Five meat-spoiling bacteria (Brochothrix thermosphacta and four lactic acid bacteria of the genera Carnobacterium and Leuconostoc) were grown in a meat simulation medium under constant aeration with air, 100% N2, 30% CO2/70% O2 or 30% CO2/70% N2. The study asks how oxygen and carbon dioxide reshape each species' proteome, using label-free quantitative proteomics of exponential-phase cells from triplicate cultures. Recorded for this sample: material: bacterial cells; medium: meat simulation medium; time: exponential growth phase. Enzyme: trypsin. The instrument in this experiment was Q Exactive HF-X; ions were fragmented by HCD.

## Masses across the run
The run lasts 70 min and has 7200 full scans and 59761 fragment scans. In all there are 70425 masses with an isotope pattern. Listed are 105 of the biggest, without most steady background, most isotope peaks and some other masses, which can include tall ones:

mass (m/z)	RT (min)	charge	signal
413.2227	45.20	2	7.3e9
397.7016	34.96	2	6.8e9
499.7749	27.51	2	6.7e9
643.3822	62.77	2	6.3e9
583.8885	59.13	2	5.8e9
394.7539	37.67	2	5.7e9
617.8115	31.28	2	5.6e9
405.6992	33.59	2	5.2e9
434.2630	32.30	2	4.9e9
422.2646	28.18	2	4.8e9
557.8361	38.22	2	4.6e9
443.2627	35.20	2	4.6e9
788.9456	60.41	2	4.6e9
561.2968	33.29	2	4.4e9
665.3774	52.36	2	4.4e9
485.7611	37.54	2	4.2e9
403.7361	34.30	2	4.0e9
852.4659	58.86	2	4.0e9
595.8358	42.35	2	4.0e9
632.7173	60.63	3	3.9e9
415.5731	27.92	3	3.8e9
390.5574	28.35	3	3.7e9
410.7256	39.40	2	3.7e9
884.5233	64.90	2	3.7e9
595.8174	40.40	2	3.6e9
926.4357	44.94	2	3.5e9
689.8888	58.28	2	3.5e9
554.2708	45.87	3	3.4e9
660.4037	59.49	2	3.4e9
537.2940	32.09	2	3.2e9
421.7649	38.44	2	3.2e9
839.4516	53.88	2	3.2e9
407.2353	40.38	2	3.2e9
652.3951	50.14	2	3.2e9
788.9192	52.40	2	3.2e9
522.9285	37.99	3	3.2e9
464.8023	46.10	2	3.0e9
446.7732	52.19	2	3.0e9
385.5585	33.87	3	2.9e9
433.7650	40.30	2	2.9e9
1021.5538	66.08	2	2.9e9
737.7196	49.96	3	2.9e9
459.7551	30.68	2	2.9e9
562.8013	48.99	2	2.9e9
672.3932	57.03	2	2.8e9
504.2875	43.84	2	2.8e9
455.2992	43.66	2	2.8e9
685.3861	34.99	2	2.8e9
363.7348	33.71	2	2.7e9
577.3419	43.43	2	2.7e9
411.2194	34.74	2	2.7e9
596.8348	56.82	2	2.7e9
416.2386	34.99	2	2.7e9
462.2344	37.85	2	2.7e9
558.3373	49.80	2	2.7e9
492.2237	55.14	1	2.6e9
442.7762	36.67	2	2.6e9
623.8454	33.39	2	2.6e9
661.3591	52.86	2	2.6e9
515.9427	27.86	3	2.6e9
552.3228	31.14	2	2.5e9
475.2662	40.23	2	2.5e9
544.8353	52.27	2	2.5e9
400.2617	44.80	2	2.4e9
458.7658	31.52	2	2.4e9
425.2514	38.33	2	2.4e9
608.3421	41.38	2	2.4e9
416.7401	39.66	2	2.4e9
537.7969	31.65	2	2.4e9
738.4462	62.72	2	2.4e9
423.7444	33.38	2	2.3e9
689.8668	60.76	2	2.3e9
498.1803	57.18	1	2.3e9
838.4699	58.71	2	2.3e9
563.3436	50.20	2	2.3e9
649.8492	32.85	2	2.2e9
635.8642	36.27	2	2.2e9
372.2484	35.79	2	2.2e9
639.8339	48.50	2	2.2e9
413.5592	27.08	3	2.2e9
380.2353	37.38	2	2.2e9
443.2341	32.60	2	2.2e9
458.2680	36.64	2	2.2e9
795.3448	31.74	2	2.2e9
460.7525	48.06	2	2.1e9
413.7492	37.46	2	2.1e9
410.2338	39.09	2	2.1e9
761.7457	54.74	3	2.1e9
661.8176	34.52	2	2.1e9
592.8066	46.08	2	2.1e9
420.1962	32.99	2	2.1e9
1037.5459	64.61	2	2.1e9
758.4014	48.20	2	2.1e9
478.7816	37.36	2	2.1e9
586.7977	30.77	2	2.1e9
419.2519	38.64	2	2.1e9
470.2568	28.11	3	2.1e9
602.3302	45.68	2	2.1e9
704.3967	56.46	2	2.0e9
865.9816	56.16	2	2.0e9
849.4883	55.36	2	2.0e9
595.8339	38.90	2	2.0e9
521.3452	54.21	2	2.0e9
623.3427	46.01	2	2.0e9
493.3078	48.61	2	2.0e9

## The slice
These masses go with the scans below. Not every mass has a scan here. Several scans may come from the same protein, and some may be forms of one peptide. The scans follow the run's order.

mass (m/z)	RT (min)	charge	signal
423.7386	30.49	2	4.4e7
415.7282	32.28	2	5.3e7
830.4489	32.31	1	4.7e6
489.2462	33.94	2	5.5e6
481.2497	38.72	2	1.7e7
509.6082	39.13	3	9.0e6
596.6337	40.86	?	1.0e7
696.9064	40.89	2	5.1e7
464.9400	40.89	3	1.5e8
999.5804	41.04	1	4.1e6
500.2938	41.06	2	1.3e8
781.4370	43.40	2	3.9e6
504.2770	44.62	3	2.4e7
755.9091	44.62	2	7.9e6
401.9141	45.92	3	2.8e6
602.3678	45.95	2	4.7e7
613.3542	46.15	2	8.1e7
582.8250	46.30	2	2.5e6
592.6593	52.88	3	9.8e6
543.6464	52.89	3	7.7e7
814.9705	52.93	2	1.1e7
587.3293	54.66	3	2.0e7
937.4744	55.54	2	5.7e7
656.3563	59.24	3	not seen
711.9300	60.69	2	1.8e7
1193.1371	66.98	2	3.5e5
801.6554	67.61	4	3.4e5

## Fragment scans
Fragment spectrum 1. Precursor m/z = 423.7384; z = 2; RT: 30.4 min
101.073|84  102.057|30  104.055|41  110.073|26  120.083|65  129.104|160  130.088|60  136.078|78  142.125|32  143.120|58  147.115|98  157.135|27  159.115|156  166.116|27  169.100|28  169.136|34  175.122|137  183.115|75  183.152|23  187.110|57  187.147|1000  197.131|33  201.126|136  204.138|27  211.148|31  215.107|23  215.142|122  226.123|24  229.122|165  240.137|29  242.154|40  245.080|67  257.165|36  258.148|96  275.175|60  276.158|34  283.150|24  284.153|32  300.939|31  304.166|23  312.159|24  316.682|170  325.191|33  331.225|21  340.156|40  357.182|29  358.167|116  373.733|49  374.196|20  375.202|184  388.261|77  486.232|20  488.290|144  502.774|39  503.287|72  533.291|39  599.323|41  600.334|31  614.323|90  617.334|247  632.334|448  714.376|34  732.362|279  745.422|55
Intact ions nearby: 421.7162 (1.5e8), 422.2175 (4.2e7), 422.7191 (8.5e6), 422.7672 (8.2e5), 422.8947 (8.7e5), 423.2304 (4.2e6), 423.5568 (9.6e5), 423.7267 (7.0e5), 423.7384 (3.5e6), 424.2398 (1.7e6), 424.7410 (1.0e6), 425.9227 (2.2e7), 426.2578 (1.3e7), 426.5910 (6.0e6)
Potential peptides: {"TIEDLQK": "firm"}
Protein: 23S rRNA (Guanosine(2251)-2'-O)-methyltransferase RlmB (rlmB, A0A1D2KGZ7)
Peak identities: Q immonium 101.073 | E immonium 102.057 | y1-H2O 129.104 | y1-NH3 130.088 | y1 147.115 | a2 187.147 | b2-H2O 197.131 | b2 215.142 | y2-H2O 257.165 | y2-NH3 258.148 | y2 275.175 | internal IED-H2O 340.156 | internal DLQ 357.182 | internal IED 358.167 | y3 388.261 | y4 503.287 | y5-H2O 614.323 | y5 632.334 | y6 745.422

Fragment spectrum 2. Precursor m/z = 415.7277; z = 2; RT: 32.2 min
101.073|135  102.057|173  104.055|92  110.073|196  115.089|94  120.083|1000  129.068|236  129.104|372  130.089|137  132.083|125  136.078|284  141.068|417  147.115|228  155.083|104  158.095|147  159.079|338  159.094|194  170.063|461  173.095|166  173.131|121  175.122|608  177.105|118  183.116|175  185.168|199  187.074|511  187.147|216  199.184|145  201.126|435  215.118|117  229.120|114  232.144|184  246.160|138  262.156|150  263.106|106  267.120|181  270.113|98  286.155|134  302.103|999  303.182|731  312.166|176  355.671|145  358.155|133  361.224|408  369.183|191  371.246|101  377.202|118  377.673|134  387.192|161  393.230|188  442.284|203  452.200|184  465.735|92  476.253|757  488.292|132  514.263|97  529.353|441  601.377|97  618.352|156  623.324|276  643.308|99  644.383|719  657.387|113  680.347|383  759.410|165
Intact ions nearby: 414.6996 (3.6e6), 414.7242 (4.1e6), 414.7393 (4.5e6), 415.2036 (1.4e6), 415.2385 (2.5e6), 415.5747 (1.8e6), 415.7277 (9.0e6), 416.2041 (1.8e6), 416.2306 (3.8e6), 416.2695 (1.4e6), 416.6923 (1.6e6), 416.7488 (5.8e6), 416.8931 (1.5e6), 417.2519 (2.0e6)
Potential peptides: {"ADDIIAGR": "firm"}
Protein: 23S rRNA (Guanosine(2251)-2'-O)-methyltransferase RlmB (rlmB, A0A1D2KGZ7)
Peak identities: y1-NH3 158.095 | a2 159.079 | y1 175.122 | b2 187.074 | y2-NH3 215.118 | y2 232.144 | y3-NH3 286.155 | b3 302.103 | y3 303.182 | y5 529.353 | y6 644.383 | y7 759.410

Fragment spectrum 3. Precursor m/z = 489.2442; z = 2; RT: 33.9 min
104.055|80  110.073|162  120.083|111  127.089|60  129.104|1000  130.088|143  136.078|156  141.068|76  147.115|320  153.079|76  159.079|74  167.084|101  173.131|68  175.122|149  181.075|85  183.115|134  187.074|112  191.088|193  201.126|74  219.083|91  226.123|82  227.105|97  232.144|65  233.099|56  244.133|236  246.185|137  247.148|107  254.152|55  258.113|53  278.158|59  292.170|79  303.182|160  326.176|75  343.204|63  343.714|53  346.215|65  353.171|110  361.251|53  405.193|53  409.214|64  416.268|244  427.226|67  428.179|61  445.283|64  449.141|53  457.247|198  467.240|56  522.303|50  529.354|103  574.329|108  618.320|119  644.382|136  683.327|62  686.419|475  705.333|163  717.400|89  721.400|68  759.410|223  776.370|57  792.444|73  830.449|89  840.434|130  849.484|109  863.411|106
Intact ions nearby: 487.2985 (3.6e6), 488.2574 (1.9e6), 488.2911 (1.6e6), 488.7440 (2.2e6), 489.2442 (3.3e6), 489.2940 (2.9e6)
Relative to scan 2, this peptide measures about 147.03 Da heavier. Shared peaks include scan 2's y1, y2, y3, y5, y6 and y7. Moved by the same mass: that scan's b3 to 449.141 (b4 here).
Potential peptides: {"M[Oxidation]ADDIIAGR": "good"}
Protein: 23S rRNA (Guanosine(2251)-2'-O)-methyltransferase RlmB (rlmB, A0A1D2KGZ7)
Peak identities: M immonium 104.055 | y1 175.122 | a2 191.088 | b2 219.083 | y2 232.144 | y3 303.182 | y4 416.268 | b4 449.141 | parent-CH4SO++ 457.247 | y5 529.354 | y6 644.382 | y7 759.410 | y8 830.449
Probable co-eluting peptide: ADAFEVAQK, charge 2, m/z 489.76; its peaks: y1 147.115 | b2 187.074 | b3 258.113 | y3 346.215 | y4 445.283 | y5 574.329 | y6 721.400

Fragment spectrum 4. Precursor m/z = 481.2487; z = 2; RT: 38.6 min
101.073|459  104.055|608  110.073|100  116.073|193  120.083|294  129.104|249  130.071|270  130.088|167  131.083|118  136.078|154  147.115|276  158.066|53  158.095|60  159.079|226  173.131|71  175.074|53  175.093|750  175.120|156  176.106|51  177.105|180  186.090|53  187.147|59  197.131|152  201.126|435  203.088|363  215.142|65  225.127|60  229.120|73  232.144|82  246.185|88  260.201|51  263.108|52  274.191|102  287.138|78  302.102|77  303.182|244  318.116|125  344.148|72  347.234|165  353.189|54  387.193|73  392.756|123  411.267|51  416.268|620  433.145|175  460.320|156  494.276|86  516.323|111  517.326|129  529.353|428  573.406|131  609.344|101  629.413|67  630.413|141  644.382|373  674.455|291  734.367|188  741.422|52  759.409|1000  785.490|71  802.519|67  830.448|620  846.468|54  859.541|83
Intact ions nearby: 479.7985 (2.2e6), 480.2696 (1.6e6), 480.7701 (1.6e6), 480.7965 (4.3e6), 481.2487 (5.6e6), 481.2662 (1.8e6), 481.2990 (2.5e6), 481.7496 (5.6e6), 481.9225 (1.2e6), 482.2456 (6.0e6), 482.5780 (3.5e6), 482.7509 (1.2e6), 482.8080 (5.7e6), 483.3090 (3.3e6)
Compared with scan 3, this peptide measures about 15.99 Da lighter. Recurring here: scan 3's y1, y2, y3, y4, y5, y6, y7 and y8. Moved by the same mass: scan 3's b2 to 203.088, b4 to 433.145.
Potential peptides: {"MADDIIAGR": "firm"}
Protein: 23S rRNA (Guanosine(2251)-2'-O)-methyltransferase RlmB (rlmB, A0A1D2KGZ7)
Peak identities: M immonium 104.055 | y1-NH3 158.095 | a2 175.093 | y1 175.120 | internal DI-CO 201.126 | b2 203.088 | internal DI 229.120 | y2 232.144 | internal ADD 302.102 | y3 303.182 | b3 318.116 | internal DDI 344.148 | y4 416.268 | b4 433.145 | y5 529.353 | y6 644.382 | y7 759.409 | y8 830.448
Probable co-eluting peptide: TGQTILTVK, charge 2, m/z 480.80; its peaks: y1 147.115 | b2 159.079 | y2 246.185 | b3 287.138 | y3 347.234 | y4 460.320 | y5 573.406 | y6 674.455 | y7 802.519 | y8 859.541

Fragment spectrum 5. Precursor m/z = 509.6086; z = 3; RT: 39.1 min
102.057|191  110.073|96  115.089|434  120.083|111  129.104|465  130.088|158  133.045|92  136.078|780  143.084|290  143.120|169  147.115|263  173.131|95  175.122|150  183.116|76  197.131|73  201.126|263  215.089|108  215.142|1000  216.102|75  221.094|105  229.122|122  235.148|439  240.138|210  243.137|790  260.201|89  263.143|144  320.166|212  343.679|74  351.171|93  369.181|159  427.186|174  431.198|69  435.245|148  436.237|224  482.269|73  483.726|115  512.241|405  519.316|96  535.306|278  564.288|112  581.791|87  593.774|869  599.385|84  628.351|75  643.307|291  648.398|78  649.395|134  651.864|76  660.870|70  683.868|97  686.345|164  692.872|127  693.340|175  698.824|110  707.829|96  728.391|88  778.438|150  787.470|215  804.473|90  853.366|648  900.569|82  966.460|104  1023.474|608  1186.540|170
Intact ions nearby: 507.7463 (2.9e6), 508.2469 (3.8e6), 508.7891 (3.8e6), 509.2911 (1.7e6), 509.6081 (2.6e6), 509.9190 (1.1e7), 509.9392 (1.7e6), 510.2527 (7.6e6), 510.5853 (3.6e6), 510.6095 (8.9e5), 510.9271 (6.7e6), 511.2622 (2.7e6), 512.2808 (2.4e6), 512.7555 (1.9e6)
Potential peptides: {"AAEAM[Oxidation]HITSPELLK": "good"}
Protein: Acetyl-coenzyme A carboxylase carboxyl transferase subunit alpha (accA, A0A1D2LE85)
Peak identities: E immonium 102.057 | H immonium 110.073 | a2 115.089 | y1-H2O 129.104 | y1-NH3 130.088 | b2 143.084 | y1 147.115 | y2 260.201 | y9++ 519.316 | y5 599.385 | y11++ 628.351 | y12-CH4SO++ 660.870 | y12-H2O++ 683.868 | y12++ 692.872 | y13++ 728.391 | y7 787.470
Probable co-eluting peptide: LEVYGIC[Carbamidomethyl]EEC[Carbamidomethyl]KK, charge 3, m/z 509.92; its peaks: b2 243.137 | y3 435.245 | y4 564.288 | y6 853.366 | y7 966.460 | y8 1023.474 | y9 1186.540

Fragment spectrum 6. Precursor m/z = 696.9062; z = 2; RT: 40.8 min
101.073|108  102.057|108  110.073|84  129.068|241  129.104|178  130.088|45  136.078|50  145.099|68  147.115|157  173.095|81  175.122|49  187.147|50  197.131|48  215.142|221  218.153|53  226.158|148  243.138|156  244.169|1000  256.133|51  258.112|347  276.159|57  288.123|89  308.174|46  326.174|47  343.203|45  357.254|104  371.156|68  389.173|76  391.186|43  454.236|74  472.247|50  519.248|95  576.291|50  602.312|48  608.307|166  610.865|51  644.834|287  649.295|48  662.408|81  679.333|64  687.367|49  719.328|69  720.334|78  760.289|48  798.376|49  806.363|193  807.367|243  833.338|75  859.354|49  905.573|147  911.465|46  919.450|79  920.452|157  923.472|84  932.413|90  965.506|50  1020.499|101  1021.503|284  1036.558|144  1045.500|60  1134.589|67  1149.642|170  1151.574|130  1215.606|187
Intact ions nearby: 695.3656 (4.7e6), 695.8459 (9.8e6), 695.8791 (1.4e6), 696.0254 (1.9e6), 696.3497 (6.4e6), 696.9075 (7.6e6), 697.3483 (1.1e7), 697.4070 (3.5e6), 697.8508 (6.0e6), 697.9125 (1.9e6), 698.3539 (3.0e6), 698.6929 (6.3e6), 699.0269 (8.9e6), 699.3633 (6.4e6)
Potential peptides: {"TADTVGAHGIIIPK": "firm"}
Protein: 23S rRNA (Guanosine(2251)-2'-O)-methyltransferase RlmB (rlmB, A0A1D2KGZ7)
Peak identities: H immonium 110.073 | y1-H2O 129.104 | y1-NH3 130.088 | a2 145.099 | y1 147.115 | b2 173.095 | y2-H2O 226.158 | y2 244.169 | b3 288.123 | internal HGI 308.174 | y3 357.254 | b4 389.173 | y12++ 610.865 | y9 905.573 | b10 923.472 | b11 1036.558 | b12 1149.642
Probable co-eluting peptide: GAEITISAEGADEK, charge 2, m/z 695.85; its peaks: b2 129.068 | b3 258.112 | y2 276.159 | y3 391.186 | b5 472.247 | y5 519.248 | y7 719.328 | y8 806.363 | y9 919.450 | y10 1020.499

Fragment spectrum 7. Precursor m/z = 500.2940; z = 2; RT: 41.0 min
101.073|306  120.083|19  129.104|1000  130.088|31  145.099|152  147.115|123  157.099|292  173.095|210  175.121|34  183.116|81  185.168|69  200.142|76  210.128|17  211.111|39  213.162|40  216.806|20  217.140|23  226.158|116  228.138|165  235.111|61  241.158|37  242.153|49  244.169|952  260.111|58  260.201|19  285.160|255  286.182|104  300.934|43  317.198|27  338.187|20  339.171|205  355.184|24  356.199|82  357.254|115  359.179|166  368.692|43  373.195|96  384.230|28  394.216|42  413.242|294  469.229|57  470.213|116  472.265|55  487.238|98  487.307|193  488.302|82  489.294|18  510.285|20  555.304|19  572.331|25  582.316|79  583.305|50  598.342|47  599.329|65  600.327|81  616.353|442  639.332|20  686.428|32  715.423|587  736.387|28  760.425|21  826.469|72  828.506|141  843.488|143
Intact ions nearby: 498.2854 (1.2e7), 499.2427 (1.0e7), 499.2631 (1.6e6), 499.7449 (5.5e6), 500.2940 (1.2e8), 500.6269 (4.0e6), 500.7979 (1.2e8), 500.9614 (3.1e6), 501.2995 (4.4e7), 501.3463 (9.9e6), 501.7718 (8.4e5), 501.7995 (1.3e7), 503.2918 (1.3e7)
Potential peptides: {"GVQVQMIPK": "firm"}
Protein: 23S rRNA (Guanosine(2251)-2'-O)-methyltransferase RlmB (rlmB, A0A1D2KGZ7)
Peak identities: Q immonium 101.073 | a2 129.104 | y1-NH3 130.088 | y1 147.115 | b2 157.099 | internal VQ-CO 200.142 | y2-H2O 226.158 | internal VQ 228.138 | y2 244.169 | internal QM 260.111 | b3 285.160 | internal QVQ 356.199 | y3 357.254 | internal VQM 359.179 | internal QMI 373.195 | b4 384.230 | internal VQMI 472.265 | internal QVQM 487.238 | y4 488.302 | y5-NH3 599.329 | y5 616.353 | y6 715.423 | y7 843.488
Probable co-eluting peptide: TAIVEGLAAR, charge 2, m/z 500.80; its peaks: b2 173.095 | y1 175.121 | b3 286.182 | y3 317.198 | y5 487.307 | y8 828.506

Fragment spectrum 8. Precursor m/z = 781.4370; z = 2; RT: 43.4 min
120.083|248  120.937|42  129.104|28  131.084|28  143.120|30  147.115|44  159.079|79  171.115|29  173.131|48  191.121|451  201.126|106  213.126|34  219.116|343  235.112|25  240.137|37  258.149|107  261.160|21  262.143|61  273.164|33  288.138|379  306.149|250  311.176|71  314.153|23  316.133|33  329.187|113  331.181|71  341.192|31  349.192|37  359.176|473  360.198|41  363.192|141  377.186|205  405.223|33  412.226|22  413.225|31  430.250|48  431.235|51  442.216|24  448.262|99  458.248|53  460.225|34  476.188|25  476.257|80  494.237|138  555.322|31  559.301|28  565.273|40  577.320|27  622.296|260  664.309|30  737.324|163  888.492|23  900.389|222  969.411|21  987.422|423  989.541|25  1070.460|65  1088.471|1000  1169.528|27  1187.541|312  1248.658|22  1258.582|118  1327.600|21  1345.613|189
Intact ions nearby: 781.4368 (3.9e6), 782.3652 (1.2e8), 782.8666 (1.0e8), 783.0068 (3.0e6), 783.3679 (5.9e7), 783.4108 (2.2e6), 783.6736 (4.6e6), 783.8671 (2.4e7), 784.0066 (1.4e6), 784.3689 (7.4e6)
Potential peptides: unidentified

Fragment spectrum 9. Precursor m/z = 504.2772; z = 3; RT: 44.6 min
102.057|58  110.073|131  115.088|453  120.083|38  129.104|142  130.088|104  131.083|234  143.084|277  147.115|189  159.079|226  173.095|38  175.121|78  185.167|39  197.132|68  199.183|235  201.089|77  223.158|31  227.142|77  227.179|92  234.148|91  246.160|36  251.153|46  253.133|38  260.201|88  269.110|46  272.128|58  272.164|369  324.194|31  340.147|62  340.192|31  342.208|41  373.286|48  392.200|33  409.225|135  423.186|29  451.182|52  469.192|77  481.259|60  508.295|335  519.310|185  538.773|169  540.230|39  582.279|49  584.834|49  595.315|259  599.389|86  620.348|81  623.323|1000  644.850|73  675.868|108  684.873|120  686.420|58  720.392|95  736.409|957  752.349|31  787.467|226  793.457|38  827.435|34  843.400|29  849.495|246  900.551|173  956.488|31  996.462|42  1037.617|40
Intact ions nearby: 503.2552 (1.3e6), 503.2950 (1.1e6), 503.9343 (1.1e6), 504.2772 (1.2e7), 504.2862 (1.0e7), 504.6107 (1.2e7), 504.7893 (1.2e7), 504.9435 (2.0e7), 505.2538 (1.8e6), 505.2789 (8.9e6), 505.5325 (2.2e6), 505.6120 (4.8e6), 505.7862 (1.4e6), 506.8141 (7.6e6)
Relative to scan 5, this peptide measures about 15.99 Da lighter. The peaks in common include that scan's b2, y1, y2, y5, y7 and y9++. Shifted by that mass, divided by the ion's charge: that scan's y11++ to 620.348, y12++ to 684.873, y13++ to 720.392.
Potential peptides: {"AAEAMHITSPELLK": "firm"}
Protein: Acetyl-coenzyme A carboxylase carboxyl transferase subunit alpha (accA, A0A1D2LE85)
Peak identities: E immonium 102.057 | H immonium 110.073 | a2 115.088 | y1-H2O 129.104 | y1-NH3 130.088 | b2 143.084 | y1 147.115 | y2 260.201 | b3 272.128 | internal AMH 340.147 | internal PEL 340.192 | y3 373.286 | internal EAMH 469.192 | y9++ 519.310 | y10++ 584.834 | y5 599.389 | y11++ 620.348 | y12-H2O++ 675.868 | y12++ 684.873 | y6 686.420 | y13++ 720.392 | y7 787.467 | y8 900.551 | y9 1037.617
Probable co-eluting peptide: SAIIDVYAR, charge 2, m/z 504.29; its peaks: b2 159.079 | y1 175.121 | y2 246.160 | b3 272.164 | y3 409.225 | y4 508.295 | y5 623.323 | y6 736.409 | y7 849.495

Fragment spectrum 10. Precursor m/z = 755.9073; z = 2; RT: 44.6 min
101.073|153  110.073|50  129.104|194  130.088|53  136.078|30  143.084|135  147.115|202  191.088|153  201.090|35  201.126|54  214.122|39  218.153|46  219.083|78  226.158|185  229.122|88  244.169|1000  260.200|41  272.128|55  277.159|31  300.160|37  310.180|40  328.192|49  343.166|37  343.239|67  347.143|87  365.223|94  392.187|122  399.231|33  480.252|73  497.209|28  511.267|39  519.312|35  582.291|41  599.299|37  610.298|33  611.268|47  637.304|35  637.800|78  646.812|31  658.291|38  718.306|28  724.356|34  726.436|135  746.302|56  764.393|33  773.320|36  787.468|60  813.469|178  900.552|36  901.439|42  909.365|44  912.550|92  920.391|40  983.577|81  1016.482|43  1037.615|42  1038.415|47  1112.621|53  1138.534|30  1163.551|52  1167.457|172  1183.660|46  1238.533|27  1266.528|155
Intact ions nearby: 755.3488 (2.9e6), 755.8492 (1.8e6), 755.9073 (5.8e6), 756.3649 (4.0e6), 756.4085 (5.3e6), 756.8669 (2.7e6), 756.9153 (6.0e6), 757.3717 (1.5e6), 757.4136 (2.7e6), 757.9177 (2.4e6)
Same neutral mass as scan 9, in a different charge state and at about the same time. The peaks in common include that scan's b2, b3, y1, y2, y7, y8, y9 and y9++.
Potential peptides: {"AAEAMHITSPELLK": "good"}
Protein: Acetyl-coenzyme A carboxylase carboxyl transferase subunit alpha (accA, A0A1D2LE85)
Peak identities: H immonium 110.073 | y1-H2O 129.104 | y1-NH3 130.088 | b2 143.084 | y1 147.115 | y2 260.200 | b3 272.128 | b4 343.166 | y9++ 519.312 | b6 611.268 | b7 724.356 | y7 787.468 | y8 900.552 | y9 1037.615 | b11 1138.534

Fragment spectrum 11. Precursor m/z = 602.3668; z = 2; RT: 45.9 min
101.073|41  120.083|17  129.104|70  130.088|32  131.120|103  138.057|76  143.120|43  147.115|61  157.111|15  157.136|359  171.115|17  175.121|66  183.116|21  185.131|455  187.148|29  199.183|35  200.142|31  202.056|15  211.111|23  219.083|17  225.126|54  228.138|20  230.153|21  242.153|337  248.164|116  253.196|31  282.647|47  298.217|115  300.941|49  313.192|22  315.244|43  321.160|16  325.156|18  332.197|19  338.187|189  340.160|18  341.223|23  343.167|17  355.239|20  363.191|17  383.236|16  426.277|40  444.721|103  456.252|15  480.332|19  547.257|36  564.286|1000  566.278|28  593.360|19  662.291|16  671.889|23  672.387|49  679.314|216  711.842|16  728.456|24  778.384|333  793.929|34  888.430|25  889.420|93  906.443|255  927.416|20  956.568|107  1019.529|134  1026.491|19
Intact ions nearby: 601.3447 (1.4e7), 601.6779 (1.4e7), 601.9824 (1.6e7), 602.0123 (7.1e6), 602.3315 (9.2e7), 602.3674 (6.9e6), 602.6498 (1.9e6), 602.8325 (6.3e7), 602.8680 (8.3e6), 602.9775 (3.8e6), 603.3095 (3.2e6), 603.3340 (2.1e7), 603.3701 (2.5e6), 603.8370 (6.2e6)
Potential peptides: {"RPIITFIDTK": "good"}
Protein: Acetyl-coenzyme A carboxylase carboxyl transferase subunit alpha (accA, A0A1D2LE85)
Peak identities: F immonium 120.083 | y1-H2O 129.104 | y1-NH3 130.088 | y1 147.115 | y2-H2O 230.153 | y2 248.164 | y3 363.191 | b4 480.332 | parent-H2O++ 593.360 | b6 728.456 | b8 956.568

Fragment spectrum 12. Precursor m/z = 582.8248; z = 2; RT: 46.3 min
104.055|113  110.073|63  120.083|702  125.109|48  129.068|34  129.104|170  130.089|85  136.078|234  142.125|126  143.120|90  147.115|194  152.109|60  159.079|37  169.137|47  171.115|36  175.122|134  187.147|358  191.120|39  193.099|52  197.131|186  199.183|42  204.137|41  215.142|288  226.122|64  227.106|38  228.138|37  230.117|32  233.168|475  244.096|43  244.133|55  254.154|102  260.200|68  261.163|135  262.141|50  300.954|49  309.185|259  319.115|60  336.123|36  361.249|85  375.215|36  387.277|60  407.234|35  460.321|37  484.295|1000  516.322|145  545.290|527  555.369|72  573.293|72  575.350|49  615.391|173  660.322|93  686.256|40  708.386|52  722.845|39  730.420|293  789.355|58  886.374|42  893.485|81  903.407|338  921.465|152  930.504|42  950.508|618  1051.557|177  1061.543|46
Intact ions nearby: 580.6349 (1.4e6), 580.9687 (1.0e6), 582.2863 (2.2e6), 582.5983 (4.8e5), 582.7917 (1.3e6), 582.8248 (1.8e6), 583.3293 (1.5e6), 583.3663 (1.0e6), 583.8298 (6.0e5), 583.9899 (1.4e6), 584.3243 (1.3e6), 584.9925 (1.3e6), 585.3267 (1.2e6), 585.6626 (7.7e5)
Potential peptides: {"LTGYDVELVR": "firm"}
Protein: Amino acid ABC transporter substrate-binding protein (tcyK, A0A1D2LNT2)
Peak identities: Y immonium 136.078 | y1 175.122 | a2 187.147 | b2-H2O 197.131 | b2 215.142 | b3-H2O 254.154 | internal GYD 336.123 | y3 387.277 | y4 516.322 | y5 615.391 | y6 730.420 | y7 893.485 | y8 950.508 | y9 1051.557

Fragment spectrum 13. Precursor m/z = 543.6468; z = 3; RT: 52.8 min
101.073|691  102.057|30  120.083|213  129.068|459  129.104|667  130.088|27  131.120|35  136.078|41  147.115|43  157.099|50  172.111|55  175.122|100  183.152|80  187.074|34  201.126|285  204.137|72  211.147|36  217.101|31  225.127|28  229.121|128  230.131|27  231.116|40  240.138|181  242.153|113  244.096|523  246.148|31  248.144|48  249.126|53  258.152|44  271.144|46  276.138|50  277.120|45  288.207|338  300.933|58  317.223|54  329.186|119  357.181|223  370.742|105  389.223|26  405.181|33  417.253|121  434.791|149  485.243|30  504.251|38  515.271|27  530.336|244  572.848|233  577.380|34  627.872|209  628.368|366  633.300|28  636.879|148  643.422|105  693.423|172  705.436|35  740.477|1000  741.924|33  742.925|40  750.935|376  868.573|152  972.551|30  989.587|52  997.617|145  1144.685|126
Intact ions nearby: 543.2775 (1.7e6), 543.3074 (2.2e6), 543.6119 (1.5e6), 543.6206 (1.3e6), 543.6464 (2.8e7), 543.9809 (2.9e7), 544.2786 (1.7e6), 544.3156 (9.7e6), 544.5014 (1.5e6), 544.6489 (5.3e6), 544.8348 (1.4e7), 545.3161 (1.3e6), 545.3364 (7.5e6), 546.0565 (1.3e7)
Potential peptides: {"GADLQFEKPILELR": "firm"}
Protein: Acetyl-coenzyme A carboxylase carboxyl transferase subunit alpha (accA, A0A1D2LE85)
Peak identities: a2 101.073 | E immonium 102.057 | F immonium 120.083 | b2 129.068 | y1 175.122 | internal PI-CO 183.152 | internal AD 187.074 | internal DL-CO 201.126 | internal PI 211.147 | internal DL 229.121 | internal LQ 242.153 | b3 244.096 | internal QF-CO 248.144 | internal FE-CO 249.126 | internal QF 276.138 | internal FE 277.120 | y2 288.207 | a4 329.186 | b4 357.181 | y6++ 370.742 | internal LQF 389.223 | internal QFE 405.181 | y3 417.253 | y7++ 434.791 | b5 485.243 | internal DLQF 504.251 | y4 530.336 | y9++ 572.848 | y10-H2O++ 627.872 | y10-NH3++ 628.368 | y10++ 636.879 | y5 643.422 | y11++ 693.423 | y6 740.477 | y12-H2O++ 741.924 | y12++ 750.935 | y7 868.573 | y8 997.617 | y9 1144.685

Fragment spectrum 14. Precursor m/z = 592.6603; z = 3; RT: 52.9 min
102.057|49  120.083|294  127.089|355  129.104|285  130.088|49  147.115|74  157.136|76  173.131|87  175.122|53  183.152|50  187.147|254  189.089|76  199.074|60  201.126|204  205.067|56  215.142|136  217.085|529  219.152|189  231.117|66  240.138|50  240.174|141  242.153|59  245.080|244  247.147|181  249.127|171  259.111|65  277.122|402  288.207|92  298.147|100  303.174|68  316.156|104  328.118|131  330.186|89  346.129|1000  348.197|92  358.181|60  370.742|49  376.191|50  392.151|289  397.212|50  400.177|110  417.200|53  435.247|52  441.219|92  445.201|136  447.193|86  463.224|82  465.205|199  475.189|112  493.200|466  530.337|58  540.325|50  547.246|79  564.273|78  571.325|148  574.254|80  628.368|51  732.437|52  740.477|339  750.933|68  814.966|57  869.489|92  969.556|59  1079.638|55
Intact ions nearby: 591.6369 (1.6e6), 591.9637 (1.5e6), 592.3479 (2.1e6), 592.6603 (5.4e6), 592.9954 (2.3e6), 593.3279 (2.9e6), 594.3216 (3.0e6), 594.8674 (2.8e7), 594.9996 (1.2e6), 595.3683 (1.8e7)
Relative to scan 13, the neutral mass is about 147.04 Da heavier. The peaks in common include that scan's y1, y2, y4, y6, y6++ and y12++.
Potential peptides: {"M[Oxidation]GADLQFEKPILELR": "good"}
Protein: Acetyl-coenzyme A carboxylase carboxyl transferase subunit alpha (accA, A0A1D2LE85)
Peak identities: E immonium 102.057 | F immonium 120.083 | y1 175.122 | b2 205.067 | y2 288.207 | y6++ 370.742 | y4 530.337 | parent-CH4SO+++ 571.325 | y10-NH3++ 628.368 | y6 740.477 | y12++ 750.933 | y14++ 814.966

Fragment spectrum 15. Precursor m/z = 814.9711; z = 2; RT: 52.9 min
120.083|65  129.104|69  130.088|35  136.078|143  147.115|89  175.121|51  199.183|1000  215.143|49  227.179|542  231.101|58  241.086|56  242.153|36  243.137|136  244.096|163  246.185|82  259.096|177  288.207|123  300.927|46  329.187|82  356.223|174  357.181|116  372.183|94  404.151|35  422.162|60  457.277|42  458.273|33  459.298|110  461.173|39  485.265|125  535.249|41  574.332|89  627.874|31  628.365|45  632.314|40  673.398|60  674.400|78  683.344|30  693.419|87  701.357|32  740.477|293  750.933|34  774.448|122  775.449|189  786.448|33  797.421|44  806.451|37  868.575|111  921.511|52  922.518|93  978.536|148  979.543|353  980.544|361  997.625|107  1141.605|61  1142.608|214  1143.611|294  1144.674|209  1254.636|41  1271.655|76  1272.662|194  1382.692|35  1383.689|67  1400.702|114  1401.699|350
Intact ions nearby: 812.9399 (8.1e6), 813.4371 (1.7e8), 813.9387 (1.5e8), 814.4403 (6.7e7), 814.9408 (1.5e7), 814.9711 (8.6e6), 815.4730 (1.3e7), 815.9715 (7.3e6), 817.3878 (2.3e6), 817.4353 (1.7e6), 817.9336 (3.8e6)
The same neutral mass as scan 13, at another charge and at about the same time. Shared peaks include that scan's y1, y2, y6, y7, y8, y9, y11++ and y12++.
Potential peptides: {"GADLQFEKPILELR": "good"}
Protein: Acetyl-coenzyme A carboxylase carboxyl transferase subunit alpha (accA, A0A1D2LE85)
Peak identities: F immonium 120.083 | y1 175.121 | b3 244.096 | y2 288.207 | a4 329.187 | b4 357.181 | y10-H2O++ 627.874 | y10-NH3++ 628.365 | b6 632.314 | y11++ 693.419 | y6 740.477 | y12++ 750.933 | y13++ 786.448 | parent-NH3++ 806.451 | y7 868.575 | y8 997.625 | y9 1144.674
Probable co-eluting peptide: IIEEYGFTVDNVVK, charge 2, m/z 813.44; its peaks: y1 147.115 | b2 227.179 | y2 246.185 | b3 356.223 | y4 459.298 | b4 485.265 | y6 673.398 | y7 774.448 | y8 921.511 | y9 978.536 | y10 1141.605

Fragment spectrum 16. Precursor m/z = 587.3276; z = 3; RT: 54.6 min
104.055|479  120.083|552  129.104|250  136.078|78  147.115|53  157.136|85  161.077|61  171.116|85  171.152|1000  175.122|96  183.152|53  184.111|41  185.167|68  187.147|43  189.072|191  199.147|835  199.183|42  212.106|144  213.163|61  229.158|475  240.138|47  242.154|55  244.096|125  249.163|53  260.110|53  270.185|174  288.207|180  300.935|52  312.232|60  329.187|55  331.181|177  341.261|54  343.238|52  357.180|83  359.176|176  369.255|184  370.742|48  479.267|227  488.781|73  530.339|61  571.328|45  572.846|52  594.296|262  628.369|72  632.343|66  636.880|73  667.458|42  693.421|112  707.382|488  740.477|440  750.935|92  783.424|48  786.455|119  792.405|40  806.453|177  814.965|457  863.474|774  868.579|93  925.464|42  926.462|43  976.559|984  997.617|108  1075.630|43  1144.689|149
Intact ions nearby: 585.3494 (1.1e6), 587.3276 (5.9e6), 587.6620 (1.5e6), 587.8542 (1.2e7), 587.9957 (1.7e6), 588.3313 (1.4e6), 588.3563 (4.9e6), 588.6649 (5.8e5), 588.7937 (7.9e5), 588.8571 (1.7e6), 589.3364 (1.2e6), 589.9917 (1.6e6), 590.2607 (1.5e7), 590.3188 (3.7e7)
Relative to scan 14, the neutral mass is about 16.00 Da lighter. The peaks in common include that scan's y1, y2, y4, y6, y6++, y12++ and y14++. Moved by the same mass: that scan's b2 to 189.072.
Potential peptides: {"MGADLQFEKPILELR": "firm"}
Protein: Acetyl-coenzyme A carboxylase carboxyl transferase subunit alpha (accA, A0A1D2LE85)
Peak identities: M immonium 104.055 | F immonium 120.083 | a2 161.077 | y1 175.122 | b2 189.072 | internal GAD 244.096 | b3 260.110 | y2 288.207 | internal DLQ 357.180 | y6++ 370.742 | y4 530.339 | y9++ 572.846 | y10-NH3++ 628.369 | y10++ 636.880 | y11++ 693.421 | y6 740.477 | y12++ 750.935 | y13++ 786.455 | y14-NH3++ 806.453 | y14++ 814.965 | y7 868.579 | y8 997.617 | y9 1144.689
Probable co-eluting peptide: VVLGVLDGGFAK, charge 2, m/z 587.85; its peaks: y1 147.115 | b2 199.147 | b3 312.232 | b4 369.255 | y5 479.267 | y6 594.296 | y7 707.382 | y9 863.474 | y10 976.559 | y11 1075.630

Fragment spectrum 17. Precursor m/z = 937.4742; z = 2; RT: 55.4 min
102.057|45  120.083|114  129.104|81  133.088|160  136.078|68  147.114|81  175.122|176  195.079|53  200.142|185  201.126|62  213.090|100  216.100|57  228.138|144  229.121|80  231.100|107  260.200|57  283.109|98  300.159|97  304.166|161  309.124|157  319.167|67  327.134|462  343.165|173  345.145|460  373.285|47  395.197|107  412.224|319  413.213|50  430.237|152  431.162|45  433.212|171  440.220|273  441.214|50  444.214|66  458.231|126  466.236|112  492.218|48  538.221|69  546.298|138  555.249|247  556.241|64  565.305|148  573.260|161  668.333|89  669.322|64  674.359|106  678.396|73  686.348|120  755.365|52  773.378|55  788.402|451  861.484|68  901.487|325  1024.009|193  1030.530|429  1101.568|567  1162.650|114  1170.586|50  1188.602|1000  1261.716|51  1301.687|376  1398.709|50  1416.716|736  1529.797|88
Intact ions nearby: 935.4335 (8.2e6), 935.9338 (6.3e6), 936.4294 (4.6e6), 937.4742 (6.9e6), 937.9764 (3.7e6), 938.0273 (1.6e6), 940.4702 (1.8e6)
Potential peptides: {"ETNIDLSAEINQLEER": "firm"}
Protein: Acetyl-coenzyme A carboxylase carboxyl transferase subunit alpha (accA, A0A1D2LE85)
Peak identities: a1 102.057 | y1 175.122 | internal NI-CO 200.142 | internal LS 201.126 | b2-H2O 213.090 | internal TN 216.100 | internal NI 228.138 | internal ID 229.121 | b2 231.100 | y2 304.166 | b3-H2O 327.134 | internal NID 343.165 | b3 345.145 | a4 430.237 | y3 433.212 | b4-H2O 440.220 | internal TNID 444.214 | b4 458.231 | y4 546.298 | b5-H2O 555.249 | b5 573.260 | b6-H2O 668.333 | b6-NH3 669.322 | y5 674.359 | b6 686.348 | b7-H2O 755.365 | b7 773.378 | y6 788.402 | y7 901.487 | y8 1030.530 | y9 1101.568 | y10-H2O 1170.586 | y10 1188.602 | y11 1301.687 | y12-H2O 1398.709 | y12 1416.716 | y13 1529.797
Probable co-eluting peptide: IGELAEVTTVSALSEQVK, charge 2, m/z 937.52; its peaks: y1 147.114 | b3 300.159 | y8 861.484 | y11 1162.650 | y12 1261.716

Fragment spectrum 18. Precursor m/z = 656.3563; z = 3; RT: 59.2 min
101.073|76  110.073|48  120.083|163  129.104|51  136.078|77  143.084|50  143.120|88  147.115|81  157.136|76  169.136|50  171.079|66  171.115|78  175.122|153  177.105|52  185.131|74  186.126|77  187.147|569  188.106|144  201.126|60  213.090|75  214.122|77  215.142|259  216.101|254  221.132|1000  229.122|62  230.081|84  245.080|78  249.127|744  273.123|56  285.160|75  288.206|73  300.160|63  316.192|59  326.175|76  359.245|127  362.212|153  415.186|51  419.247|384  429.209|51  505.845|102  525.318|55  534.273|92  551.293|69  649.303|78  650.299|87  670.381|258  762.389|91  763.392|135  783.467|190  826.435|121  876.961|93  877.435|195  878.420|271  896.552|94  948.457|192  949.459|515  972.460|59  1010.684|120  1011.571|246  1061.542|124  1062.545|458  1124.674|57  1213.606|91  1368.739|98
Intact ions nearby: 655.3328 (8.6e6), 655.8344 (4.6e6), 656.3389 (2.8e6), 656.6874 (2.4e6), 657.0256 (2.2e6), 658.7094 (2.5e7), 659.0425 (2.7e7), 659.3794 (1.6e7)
Potential peptides: no reliable match

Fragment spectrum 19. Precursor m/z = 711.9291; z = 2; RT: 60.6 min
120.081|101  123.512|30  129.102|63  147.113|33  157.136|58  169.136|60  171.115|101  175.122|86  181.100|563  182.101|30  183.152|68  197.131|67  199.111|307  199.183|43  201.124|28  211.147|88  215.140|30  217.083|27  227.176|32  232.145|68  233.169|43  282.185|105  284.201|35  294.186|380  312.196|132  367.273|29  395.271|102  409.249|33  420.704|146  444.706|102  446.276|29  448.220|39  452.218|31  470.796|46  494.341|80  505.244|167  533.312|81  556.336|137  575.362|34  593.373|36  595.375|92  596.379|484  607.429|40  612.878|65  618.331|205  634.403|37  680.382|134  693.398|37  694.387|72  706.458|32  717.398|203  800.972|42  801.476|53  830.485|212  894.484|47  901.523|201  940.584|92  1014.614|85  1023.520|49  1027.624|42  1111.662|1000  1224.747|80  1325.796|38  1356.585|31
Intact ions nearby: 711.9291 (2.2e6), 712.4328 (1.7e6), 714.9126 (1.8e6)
Potential peptides: {"PTLPLALVIGSEGR": "firm"}
Protein: 23S rRNA (Guanosine(2251)-2'-O)-methyltransferase RlmB (rlmB, A0A1D2KGZ7)
Peak identities: a2 171.115 | y1 175.122 | b2-H2O 181.100 | b2-H2O iso1 182.101 | internal LP-CO 183.152 | internal TL-H2O 197.131 | b2 199.111 | internal LP 211.147 | internal TL 215.140 | y2 232.145 | internal PLA 282.185 | a3 284.201 | b3-H2O 294.186 | b3 312.196 | internal LPLA 395.271 | b4 409.249 | y4 448.220 | internal PLALV 494.341 | y5 505.244 | y11++ 556.336 | b6-H2O 575.362 | b6 593.373 | internal PLALVI 607.429 | y12++ 612.878 | y6 618.331 | b7 706.458 | y7 717.398 | y8 830.485 | y9 901.523 | y10 1014.614 | y11 1111.662 | y12 1224.747 | y13 1325.796

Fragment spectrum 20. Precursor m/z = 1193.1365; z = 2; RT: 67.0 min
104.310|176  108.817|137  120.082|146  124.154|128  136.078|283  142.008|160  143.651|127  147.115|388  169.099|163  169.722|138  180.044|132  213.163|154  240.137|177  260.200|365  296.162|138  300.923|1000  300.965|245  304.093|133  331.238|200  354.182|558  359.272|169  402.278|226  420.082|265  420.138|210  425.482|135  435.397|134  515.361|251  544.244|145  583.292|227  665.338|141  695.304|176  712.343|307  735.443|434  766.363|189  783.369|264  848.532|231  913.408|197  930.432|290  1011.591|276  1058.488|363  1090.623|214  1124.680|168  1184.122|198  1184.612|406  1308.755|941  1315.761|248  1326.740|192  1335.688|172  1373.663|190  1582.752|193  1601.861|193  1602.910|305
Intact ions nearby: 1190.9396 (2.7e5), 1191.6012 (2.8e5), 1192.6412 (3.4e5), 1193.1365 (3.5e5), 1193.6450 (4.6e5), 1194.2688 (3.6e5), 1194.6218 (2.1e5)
Potential peptides: no peptide assigned

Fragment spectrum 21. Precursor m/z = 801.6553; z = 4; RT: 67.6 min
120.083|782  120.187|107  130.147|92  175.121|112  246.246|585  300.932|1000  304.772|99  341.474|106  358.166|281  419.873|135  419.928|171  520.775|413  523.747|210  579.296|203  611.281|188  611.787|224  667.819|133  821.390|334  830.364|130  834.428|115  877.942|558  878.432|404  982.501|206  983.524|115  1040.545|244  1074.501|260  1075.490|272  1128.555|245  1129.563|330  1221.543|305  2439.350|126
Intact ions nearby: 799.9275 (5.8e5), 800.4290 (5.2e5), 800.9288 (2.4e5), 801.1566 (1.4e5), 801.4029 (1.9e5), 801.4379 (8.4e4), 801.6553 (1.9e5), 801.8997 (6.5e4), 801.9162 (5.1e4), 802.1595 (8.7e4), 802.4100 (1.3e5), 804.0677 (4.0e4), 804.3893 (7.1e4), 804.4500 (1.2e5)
Potential peptides: {"AAEEKGEDPFFLILDELEDPHNLGSIM[Oxidation]R isolated at M+2": "good"}
Protein: 23S rRNA (Guanosine(2251)-2'-O)-methyltransferase RlmB (rlmB, A0A1D2KGZ7)
Peak identities: F immonium 120.083 | y1 175.121 | b7++ 358.166 | y9++ 520.775 | y5 579.296 | b11++ 611.281 | b11++ iso1 611.787 | b12++ 667.819 | y14++ 821.390 | b8 830.364 | y15++ 877.942 | y17-NH3++ 982.501 | y9 1040.545 | b10 1074.501 | y19-NH3++ 1129.563 | b11 1221.543

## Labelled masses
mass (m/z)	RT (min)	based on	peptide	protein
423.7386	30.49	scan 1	TIEDLQK	rlmB
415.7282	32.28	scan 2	ADDIIAGR	rlmB
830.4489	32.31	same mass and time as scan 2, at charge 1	ADDIIAGR	rlmB
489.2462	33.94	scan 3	M[Oxidation]ADDIIAGR	rlmB
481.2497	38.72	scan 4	MADDIIAGR	rlmB
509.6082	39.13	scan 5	AAEAM[Oxidation]HITSPELLK	accA
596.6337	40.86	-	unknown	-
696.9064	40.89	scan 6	TADTVGAHGIIIPK	rlmB
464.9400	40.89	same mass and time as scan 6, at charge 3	TADTVGAHGIIIPK	rlmB
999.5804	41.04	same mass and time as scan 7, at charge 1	GVQVQMIPK	rlmB
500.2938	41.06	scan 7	GVQVQMIPK	rlmB
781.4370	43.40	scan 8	unknown	-
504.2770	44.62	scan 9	AAEAMHITSPELLK	accA
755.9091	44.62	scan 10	AAEAMHITSPELLK	accA
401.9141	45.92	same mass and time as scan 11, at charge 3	RPIITFIDTK	accA
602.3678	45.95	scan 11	RPIITFIDTK	accA
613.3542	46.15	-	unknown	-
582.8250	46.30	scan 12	LTGYDVELVR	tcyK
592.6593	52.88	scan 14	M[Oxidation]GADLQFEKPILELR	accA
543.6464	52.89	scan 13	GADLQFEKPILELR	accA
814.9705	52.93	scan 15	GADLQFEKPILELR	accA
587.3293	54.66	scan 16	MGADLQFEKPILELR	accA
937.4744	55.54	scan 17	ETNIDLSAEINQLEER	accA
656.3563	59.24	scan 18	unknown	-
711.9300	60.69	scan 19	PTLPLALVIGSEGR	rlmB
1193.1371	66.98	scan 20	unknown	-
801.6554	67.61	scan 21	AAEEKGEDPFFLILDELEDPHNLGSIM[Oxidation]R isolated at M+2	rlmB

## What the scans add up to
- Scans 1, 2, 3, 4, 6, 7, 19 and 21: 7 peptides of 23S rRNA (Guanosine(2251)-2'-O)-methyltransferase RlmB (rlmB, A0A1D2KGZ7). These scans cover residues 1-9, 47-55, 87-128, 160-166 and 187-200 of its 247 residues.
- Scans 5, 9, 10, 11, 13, 14, 15, 16 and 17: 5 peptides of Acetyl-coenzyme A carboxylase carboxyl transferase subunit alpha (accA, A0A1D2LE85). These scans cover residues 1-15, 27-42, 151-160 and 243-256 of its 318 residues.